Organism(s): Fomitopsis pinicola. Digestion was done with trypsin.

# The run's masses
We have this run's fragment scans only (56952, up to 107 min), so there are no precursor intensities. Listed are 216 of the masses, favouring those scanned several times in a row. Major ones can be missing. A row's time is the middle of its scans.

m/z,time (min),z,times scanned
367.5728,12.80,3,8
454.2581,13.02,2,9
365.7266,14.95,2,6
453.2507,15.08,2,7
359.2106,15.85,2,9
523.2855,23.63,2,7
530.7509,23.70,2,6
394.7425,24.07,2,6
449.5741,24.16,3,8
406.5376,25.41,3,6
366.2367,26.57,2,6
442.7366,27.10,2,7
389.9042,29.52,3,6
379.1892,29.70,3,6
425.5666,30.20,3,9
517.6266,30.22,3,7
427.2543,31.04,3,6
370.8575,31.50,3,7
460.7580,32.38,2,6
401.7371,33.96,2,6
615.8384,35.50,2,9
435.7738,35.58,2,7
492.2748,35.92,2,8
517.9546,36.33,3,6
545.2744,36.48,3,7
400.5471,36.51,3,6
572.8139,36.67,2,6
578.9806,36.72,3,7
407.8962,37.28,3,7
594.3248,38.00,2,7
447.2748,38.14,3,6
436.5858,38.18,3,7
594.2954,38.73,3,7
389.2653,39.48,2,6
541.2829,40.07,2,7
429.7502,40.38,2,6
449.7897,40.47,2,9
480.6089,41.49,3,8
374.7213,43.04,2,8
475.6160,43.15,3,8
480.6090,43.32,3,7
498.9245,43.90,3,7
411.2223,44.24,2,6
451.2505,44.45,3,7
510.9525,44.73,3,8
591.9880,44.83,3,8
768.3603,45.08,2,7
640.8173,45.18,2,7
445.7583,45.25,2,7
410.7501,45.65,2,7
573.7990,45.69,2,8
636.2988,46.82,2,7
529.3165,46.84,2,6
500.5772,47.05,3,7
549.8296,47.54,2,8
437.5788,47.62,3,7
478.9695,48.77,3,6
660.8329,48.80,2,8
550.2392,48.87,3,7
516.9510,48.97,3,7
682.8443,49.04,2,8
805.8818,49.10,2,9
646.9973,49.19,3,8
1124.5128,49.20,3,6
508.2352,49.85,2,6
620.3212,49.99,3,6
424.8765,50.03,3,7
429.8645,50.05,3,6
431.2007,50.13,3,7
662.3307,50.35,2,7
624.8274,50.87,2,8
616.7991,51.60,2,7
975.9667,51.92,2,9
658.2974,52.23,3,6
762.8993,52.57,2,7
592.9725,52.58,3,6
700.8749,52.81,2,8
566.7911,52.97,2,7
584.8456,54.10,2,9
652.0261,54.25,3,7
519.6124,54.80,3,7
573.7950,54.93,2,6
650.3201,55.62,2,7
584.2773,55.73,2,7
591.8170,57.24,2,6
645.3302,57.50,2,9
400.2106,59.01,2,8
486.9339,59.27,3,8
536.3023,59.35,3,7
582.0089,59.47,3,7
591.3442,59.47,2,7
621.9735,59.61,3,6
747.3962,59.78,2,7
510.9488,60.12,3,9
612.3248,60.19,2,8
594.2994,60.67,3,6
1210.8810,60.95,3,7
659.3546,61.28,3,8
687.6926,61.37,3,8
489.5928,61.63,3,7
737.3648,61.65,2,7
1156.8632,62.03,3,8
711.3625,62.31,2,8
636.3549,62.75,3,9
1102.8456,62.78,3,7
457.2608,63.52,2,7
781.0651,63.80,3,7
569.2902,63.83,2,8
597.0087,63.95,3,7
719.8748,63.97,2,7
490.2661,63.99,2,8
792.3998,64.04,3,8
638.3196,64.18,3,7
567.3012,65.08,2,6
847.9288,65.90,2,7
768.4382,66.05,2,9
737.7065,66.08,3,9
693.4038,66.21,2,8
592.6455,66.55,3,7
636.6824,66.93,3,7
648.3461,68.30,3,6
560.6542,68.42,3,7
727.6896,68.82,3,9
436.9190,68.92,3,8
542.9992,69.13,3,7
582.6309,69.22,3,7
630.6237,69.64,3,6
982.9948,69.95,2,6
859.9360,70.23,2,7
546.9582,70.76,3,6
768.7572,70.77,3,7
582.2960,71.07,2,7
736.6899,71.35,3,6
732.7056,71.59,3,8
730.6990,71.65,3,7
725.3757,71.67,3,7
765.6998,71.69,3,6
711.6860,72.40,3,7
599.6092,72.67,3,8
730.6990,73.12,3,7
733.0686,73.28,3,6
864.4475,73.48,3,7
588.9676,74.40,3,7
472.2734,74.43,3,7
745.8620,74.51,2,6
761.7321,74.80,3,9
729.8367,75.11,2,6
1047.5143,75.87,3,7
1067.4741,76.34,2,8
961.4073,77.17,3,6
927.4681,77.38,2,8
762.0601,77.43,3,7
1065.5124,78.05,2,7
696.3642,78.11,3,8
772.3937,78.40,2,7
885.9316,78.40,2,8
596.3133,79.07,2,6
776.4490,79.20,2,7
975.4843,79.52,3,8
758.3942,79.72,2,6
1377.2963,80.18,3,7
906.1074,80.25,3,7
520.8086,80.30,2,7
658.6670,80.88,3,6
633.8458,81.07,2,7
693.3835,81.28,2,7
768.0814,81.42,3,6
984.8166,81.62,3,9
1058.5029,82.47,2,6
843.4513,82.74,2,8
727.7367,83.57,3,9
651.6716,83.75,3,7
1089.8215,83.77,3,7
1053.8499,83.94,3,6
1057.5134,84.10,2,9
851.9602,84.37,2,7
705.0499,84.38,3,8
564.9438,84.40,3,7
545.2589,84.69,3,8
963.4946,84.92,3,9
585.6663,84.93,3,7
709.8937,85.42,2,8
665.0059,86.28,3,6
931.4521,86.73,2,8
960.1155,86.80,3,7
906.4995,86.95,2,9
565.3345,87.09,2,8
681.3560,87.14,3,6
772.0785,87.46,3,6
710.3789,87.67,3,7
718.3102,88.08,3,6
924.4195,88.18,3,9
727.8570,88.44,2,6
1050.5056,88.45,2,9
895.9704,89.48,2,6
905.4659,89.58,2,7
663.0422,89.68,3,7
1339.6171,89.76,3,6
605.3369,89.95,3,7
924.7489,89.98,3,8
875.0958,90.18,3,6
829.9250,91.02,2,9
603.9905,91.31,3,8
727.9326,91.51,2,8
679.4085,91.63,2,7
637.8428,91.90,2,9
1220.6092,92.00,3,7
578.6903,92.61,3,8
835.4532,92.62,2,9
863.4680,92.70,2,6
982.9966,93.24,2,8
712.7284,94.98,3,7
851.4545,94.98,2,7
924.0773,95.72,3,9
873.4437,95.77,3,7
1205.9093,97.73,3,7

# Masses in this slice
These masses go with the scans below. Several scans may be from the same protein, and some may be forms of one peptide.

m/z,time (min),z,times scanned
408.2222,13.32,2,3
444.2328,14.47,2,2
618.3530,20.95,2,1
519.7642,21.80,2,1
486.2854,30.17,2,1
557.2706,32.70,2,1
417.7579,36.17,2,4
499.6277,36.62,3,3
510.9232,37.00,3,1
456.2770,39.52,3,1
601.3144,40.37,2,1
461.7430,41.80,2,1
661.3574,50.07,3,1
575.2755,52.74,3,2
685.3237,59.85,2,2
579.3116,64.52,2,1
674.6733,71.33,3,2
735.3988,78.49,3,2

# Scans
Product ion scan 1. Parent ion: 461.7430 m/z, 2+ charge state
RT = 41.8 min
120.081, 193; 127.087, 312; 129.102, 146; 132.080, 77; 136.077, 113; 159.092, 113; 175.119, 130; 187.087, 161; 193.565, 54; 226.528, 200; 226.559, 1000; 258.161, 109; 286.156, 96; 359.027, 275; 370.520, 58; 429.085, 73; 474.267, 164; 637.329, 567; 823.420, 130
Putative peptide: VWYAVER (85%)
Fragment annotation: immonium Y (136.08), immonium W (159.09), y1 (175.12), a2 (258.16), b2 (286.16), y4 (474.27), y5 (637.33), y6 (823.42)

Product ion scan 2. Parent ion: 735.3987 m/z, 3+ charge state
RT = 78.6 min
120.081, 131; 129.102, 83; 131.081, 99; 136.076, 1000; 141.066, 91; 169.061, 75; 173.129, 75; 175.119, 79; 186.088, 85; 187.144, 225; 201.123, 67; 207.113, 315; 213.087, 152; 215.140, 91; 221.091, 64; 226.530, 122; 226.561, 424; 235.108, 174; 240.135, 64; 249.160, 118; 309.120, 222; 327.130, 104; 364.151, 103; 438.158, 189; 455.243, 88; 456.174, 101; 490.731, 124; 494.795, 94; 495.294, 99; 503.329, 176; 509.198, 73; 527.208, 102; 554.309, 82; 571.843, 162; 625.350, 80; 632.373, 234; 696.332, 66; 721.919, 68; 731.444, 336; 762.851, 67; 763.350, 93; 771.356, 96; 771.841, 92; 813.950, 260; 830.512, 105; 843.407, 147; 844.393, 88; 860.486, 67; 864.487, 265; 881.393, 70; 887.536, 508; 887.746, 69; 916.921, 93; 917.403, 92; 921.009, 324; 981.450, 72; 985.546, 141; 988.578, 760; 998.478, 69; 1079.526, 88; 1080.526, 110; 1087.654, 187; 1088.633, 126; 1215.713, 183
Putative peptide: AYELTGQLADARPLFLAAQR (90%)
Fragment annotation: immonium F (120.08), immonium Y (136.08), y1 (175.12), a2 (207.11), b2 (235.11), b3 (364.15), y10++ (571.84), y16++ (864.49), y18++ (985.55)

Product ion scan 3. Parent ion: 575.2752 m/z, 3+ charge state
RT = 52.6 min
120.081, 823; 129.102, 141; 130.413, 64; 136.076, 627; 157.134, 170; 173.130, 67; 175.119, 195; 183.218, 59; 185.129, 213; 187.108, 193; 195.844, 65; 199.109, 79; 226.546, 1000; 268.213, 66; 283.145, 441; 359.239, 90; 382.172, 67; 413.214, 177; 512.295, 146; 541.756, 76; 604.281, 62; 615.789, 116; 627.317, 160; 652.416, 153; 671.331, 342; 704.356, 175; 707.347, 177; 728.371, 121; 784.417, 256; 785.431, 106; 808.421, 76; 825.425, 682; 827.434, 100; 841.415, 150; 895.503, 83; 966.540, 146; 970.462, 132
Putative peptide: FYALMQEHTEDLAR (99%)
Fragment annotation: immonium F (120.08), immonium Y (136.08), y1 (175.12), a2 (283.15), y3 (359.24), b3 (382.17), y6 (704.36), y12++ (707.35), y7 (841.42), y8 (970.46)

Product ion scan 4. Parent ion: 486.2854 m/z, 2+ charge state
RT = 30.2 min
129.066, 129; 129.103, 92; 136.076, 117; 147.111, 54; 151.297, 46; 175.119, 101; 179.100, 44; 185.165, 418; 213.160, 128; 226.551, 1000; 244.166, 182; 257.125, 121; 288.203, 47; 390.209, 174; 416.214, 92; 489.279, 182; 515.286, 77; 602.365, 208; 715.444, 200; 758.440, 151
Putative peptide: GAQLLVGGTR (99%)
Fragment annotation: b2 (129.07), y1 (175.12), b3 (257.13), y4 (390.21), y5 (489.28), y6 (602.37), y7 (715.44)

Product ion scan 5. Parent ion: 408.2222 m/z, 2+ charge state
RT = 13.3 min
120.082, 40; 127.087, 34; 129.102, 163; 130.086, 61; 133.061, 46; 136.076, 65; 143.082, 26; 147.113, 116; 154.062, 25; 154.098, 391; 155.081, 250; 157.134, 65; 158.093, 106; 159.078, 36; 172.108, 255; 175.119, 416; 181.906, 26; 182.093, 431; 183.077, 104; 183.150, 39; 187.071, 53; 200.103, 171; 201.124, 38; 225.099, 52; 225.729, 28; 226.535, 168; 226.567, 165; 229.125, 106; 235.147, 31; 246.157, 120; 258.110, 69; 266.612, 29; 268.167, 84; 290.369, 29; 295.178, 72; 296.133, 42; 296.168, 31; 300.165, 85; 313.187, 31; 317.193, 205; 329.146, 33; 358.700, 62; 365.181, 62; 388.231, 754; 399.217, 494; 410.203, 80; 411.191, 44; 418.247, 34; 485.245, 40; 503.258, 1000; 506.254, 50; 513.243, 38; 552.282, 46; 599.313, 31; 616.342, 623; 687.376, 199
Putative peptide: QAIDAAAR (99%)
Fragment annotation: int AA (143.08), y1-NH3 (158.09), int DA-CO (159.08), a2 (172.11), y1 (175.12), b2-H2O (182.09), b2-NH3 (183.08), int DA (187.07), b2 (200.10), y2 (246.16), int DAA (258.11), b3-H2O (295.18), y3-NH3 (300.17), b3 (313.19), y3 (317.19), int DAAA (329.15), y4 (388.23), precursor-H2O++ (399.22), b4-H2O (410.20), b4-NH3 (411.19), y5-H2O (485.25), y5 (503.26), b6-H2O (552.28), y6-NH3 (599.31), y6 (616.34), y7 (687.38)

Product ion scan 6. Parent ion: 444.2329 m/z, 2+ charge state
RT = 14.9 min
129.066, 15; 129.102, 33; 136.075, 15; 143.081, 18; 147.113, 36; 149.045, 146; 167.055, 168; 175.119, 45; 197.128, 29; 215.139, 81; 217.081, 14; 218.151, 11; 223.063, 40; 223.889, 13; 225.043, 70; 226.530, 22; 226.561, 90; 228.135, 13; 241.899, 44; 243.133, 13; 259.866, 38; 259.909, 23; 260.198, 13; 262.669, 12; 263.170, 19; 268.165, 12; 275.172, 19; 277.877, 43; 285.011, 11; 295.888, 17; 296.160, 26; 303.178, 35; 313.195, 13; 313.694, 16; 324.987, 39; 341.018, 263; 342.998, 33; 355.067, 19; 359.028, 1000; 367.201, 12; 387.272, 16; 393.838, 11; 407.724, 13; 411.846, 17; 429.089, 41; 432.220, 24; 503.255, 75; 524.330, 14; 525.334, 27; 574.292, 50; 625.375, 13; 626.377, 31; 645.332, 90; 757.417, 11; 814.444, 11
Putative peptide: ELAAAEGAR (90%)
Fragment annotation: y1 (175.12), a2 (215.14), b2 (243.13), b3-H2O (296.16), y3 (303.18), b4-H2O (367.20), y4 (432.22), y5 (503.26), y6 (574.29), y7 (645.33)

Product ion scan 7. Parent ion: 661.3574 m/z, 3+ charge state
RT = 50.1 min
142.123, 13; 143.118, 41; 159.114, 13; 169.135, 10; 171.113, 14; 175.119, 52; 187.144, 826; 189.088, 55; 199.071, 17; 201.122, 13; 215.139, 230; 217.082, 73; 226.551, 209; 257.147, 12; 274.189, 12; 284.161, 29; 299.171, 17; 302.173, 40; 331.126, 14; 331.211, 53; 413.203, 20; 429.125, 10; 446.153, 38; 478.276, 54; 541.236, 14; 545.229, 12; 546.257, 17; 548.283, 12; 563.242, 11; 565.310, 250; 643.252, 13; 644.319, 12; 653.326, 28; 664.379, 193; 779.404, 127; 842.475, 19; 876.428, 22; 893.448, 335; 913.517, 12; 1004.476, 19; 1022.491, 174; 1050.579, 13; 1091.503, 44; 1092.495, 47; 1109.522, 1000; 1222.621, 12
Putative peptide: AVQLNYTAAHANLQQAIR (90%)
Fragment annotation: a2 (143.12), b2 (171.11), y1 (175.12), b3 (299.17), y7 (842.48), y8 (913.52), y9 (1050.58)

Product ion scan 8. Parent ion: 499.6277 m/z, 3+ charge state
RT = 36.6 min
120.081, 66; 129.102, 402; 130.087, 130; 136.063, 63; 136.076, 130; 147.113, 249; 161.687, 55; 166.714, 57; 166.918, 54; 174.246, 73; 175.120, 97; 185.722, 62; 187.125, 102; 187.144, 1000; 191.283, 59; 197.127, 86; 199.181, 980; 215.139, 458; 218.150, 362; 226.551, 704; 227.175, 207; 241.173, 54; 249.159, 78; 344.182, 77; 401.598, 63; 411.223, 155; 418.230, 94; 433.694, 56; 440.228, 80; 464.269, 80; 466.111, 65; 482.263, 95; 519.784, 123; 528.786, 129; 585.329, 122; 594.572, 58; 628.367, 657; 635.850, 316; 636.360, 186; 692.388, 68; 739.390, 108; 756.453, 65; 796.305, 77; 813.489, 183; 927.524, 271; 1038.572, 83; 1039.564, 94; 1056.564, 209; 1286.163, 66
Putative peptide: IITLENGKPLAEAK (99%)
Fragment annotation: y1-H2O (129.10), y1-NH3 (130.09), y1 (147.11), int IT-CO (187.14), int IT-H2O (197.13), a2 (199.18), int IT (215.14), y2 (218.15), b2 (227.18), int TLE (344.18), int PLAE (411.22), y4 (418.23), y9++ (464.27), int PLAEA (482.26), y10-H2O++ (519.78), y10++ (528.79), y11++ (585.33), y6 (628.37), y12++ (635.85), y13++ (692.39), y7 (756.45), y8 (813.49), y9 (927.52), y10-H2O (1038.57), y10 (1056.56)

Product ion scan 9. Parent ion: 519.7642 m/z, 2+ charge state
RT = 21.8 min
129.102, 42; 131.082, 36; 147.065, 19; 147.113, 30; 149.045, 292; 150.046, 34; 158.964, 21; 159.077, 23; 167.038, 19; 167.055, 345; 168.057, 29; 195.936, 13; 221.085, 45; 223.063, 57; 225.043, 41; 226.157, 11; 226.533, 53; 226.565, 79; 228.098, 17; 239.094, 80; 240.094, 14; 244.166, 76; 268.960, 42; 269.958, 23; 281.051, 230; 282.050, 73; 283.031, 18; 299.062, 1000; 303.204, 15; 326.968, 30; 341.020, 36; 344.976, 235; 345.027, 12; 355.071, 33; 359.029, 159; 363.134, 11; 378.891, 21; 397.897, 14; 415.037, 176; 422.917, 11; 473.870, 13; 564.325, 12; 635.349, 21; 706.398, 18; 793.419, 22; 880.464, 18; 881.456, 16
Putative peptide: ASSSAANFGVK (90%)
Fragment annotation: y1-H2O (129.10), a2 (131.08), y1 (147.11), b2 (159.08), b3-H2O (228.10), y3 (303.20), y5 (564.33), y6 (635.35), y7 (706.40), y8 (793.42), y9 (880.46)

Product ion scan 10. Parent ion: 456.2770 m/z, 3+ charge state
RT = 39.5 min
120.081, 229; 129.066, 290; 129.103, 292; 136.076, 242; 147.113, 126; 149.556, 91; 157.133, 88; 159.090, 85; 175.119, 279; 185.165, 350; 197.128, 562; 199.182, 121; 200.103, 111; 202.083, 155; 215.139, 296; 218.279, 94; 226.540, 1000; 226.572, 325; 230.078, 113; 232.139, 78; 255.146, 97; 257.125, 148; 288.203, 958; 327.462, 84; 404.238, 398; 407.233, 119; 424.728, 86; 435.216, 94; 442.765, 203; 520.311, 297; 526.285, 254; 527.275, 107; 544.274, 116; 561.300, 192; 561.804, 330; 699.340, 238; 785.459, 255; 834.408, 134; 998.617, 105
Compared with scan 4, the neutral mass is about 395.25 Da heavier. Shared peaks include scan 4's b2 and b3. Moved by the same mass: that scan's y4 to 785.46 (y8 here).
Putative peptide: GAQLLVGGTRLPGK (90%)
Fragment annotation: b2 (129.07), y1-H2O (129.10), y1 (147.11), b3 (257.13), y9++ (442.77), y8 (785.46)

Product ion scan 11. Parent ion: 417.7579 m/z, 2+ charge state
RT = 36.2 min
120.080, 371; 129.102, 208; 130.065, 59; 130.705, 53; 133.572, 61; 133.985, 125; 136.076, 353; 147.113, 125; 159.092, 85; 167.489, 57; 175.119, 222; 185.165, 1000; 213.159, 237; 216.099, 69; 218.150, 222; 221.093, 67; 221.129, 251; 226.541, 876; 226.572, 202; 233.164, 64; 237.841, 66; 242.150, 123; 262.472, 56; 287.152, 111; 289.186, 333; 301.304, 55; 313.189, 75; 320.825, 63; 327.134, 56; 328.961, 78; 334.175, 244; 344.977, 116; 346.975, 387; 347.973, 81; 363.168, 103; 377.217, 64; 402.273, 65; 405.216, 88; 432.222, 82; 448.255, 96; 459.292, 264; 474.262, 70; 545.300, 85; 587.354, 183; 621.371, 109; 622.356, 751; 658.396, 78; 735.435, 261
Putative peptide: VLYGLAAK (99%)
Fragment annotation: y1-H2O (129.10), immonium Y (136.08), y1 (147.11), a2 (185.17), b2 (213.16), y2 (218.15), int YG (221.09), int GLA (242.15), y3 (289.19), int GLAA (313.19), int LYG (334.18), y4 (402.27), int YGLA (405.22), y5 (459.29), y6 (622.36), y7 (735.44)

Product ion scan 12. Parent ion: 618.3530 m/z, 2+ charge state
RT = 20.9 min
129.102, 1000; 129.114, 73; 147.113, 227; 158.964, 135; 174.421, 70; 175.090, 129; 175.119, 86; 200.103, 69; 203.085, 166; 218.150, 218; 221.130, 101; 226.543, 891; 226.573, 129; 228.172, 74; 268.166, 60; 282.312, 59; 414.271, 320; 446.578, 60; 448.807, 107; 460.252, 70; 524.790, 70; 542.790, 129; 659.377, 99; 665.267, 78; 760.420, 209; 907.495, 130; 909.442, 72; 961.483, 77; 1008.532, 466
Putative peptide: KVTFTGSTPVAK (99%)
Fragment annotation: y1-H2O (129.10), y1 (147.11), y2 (218.15), b2 (228.17), int PVA (268.17), y4 (414.27), b9++ (460.25), y7 (659.38), y8 (760.42), y9 (907.50), y10 (1008.53)

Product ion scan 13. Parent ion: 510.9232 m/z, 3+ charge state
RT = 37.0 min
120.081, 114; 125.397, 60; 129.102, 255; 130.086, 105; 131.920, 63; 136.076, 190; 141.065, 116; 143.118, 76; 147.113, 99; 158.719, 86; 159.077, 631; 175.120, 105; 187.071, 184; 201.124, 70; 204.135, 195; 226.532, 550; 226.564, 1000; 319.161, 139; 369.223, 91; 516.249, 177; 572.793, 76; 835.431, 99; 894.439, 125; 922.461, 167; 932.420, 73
Putative peptide: DASLIHNQGYIDGK (99%)
Fragment annotation: y1-H2O (129.10), y1-NH3 (130.09), immonium Y (136.08), y1 (147.11), a2 (159.08), b2 (187.07), y2 (204.14), y3 (319.16), y9++ (516.25), y10++ (572.79), y8 (894.44)

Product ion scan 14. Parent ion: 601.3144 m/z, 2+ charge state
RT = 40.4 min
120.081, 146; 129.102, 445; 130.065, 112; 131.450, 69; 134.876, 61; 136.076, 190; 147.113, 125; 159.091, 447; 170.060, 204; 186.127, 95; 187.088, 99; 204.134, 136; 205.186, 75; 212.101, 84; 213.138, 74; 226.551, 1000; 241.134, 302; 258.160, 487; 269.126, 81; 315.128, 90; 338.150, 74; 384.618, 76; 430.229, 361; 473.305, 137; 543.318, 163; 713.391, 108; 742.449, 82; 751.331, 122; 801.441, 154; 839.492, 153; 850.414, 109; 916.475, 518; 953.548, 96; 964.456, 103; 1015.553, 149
Putative peptide: WVDAQEGGVIK (99%)
Fragment annotation: y1-H2O (129.10), y1 (147.11), immonium W (159.09), a2 (258.16), int DAQ (315.13), y5 (473.31), y7-NH3 (713.39), y8 (801.44), y9 (916.48), y10 (1015.55)
Probable second peptide in the scan: KMGATDFVNPAKLPEGK (3+, m/z 601.65): y2 (204.13), y4 (430.23), y7 (742.45), b8 (850.41), y9 (953.55), b9 (964.46)

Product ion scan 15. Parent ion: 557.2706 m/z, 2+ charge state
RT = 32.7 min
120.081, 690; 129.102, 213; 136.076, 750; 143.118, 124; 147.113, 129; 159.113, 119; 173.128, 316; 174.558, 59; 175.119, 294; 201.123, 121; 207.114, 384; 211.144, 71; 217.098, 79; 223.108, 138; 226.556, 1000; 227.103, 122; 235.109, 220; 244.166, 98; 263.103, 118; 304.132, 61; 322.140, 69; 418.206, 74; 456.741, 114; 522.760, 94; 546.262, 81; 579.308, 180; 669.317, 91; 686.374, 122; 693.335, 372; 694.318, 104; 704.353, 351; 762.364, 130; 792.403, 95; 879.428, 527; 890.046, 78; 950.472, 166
Putative peptide: YASVFQQDR (99%)
Fragment annotation: immonium F (120.08), immonium Y (136.08), y1 (175.12), a2 (207.11), b2-H2O (217.10), b2 (235.11), b3-H2O (304.13), b3 (322.14), y3 (418.21), y4 (546.26), y5 (693.34), y6 (792.40), y7 (879.43), y8 (950.47)

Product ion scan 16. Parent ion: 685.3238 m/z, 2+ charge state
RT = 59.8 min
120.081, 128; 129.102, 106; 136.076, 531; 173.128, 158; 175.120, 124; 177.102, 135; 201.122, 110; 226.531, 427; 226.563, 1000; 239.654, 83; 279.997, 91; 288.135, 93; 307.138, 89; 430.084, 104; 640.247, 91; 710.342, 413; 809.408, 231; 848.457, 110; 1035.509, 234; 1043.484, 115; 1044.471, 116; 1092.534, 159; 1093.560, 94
Putative peptide: GGYGPEVSDVFSR (90%)
Fragment annotation: immonium F (120.08), immonium Y (136.08), y1 (175.12), y6 (710.34), y7 (809.41), y9 (1035.51), y10 (1092.53)

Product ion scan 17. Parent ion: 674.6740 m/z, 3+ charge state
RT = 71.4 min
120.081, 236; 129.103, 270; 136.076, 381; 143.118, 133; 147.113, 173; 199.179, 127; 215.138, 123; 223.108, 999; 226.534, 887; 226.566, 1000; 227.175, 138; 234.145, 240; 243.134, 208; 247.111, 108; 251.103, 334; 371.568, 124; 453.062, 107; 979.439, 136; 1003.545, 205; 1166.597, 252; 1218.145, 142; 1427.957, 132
Putative peptide: SYIEYSLYDQADKLVSK (90%)
Fragment annotation: y1-H2O (129.10), immonium Y (136.08), y1 (147.11), y4-NH3++ (215.14), a2 (223.11), y2 (234.15), int IE (243.13), b2 (251.10), y9 (1003.55), y10 (1166.60)

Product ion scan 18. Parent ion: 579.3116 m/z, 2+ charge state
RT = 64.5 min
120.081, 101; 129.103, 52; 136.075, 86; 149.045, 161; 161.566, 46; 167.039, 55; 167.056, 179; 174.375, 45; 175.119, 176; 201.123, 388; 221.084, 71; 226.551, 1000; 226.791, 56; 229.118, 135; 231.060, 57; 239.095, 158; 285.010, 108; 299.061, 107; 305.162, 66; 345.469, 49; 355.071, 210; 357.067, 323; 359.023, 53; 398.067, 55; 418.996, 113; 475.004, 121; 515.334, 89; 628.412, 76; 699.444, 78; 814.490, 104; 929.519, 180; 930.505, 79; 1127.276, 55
Putative peptide: not identified

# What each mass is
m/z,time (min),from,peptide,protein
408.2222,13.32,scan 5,QAIDAAAR,Succinate-semialdehyde dehydrogenase (S8FKC8)
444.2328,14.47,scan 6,ELAAAEGAR,PCI domain-containing protein (S8E7A2)
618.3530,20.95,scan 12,KVTFTGSTPVAK,Succinate-semialdehyde dehydrogenase (S8FKC8)
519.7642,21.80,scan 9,ASSSAANFGVK,Succinate-semialdehyde dehydrogenase (S8FKC8)
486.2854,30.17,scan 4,GAQLLVGGTR,Succinate-semialdehyde dehydrogenase (S8FKC8)
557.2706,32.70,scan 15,YASVFQQDR,PCI domain-containing protein (S8E7A2)
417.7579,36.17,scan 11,VLYGLAAK,Succinate-semialdehyde dehydrogenase (S8FKC8)
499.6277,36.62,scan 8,IITLENGKPLAEAK,Succinate-semialdehyde dehydrogenase (S8FKC8)
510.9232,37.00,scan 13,DASLIHNQGYIDGK,Succinate-semialdehyde dehydrogenase (S8FKC8)
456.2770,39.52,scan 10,GAQLLVGGTRLPGK,Succinate-semialdehyde dehydrogenase (S8FKC8)
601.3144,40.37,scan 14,WVDAQEGGVIK,Succinate-semialdehyde dehydrogenase (S8FKC8)
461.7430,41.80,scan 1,VWYAVER,PCI domain-containing protein (S8E7A2)
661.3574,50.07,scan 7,AVQLNYTAAHANLQQAIR,PCI domain-containing protein (S8E7A2)
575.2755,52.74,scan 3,FYALMQEHTEDLAR,Succinate-semialdehyde dehydrogenase (S8FKC8)
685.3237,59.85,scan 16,GGYGPEVSDVFSR,PCI domain-containing protein (S8E7A2)
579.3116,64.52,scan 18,not assigned,-
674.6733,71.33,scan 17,SYIEYSLYDQADKLVSK,PCI domain-containing protein (S8E7A2)
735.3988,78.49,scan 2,AYELTGQLADARPLFLAAQR,PCI domain-containing protein (S8E7A2)

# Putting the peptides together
- Scans 1, 2, 6, 7, 15, 16 and 17: 7 peptides of PCI domain-containing protein (FOMPIDRAFT_1146329, S8E7A2, Fomitopsis schrenkii). These scans cover residues 174-200, 221-237, 261-278, 347-355, 430-442 and 468-476 of its 503 residues.
- Scans 3, 4, 5, 8, 9, 10, 11, 12, 13 and 14: 10 peptides of Succinate-semialdehyde dehydrogenase (FOMPIDRAFT_1024502, S8FKC8, Fomitopsis schrenkii). These scans cover residues 36-71, 94-101, 121-148, 272-291 and 395-408 of its 526 residues.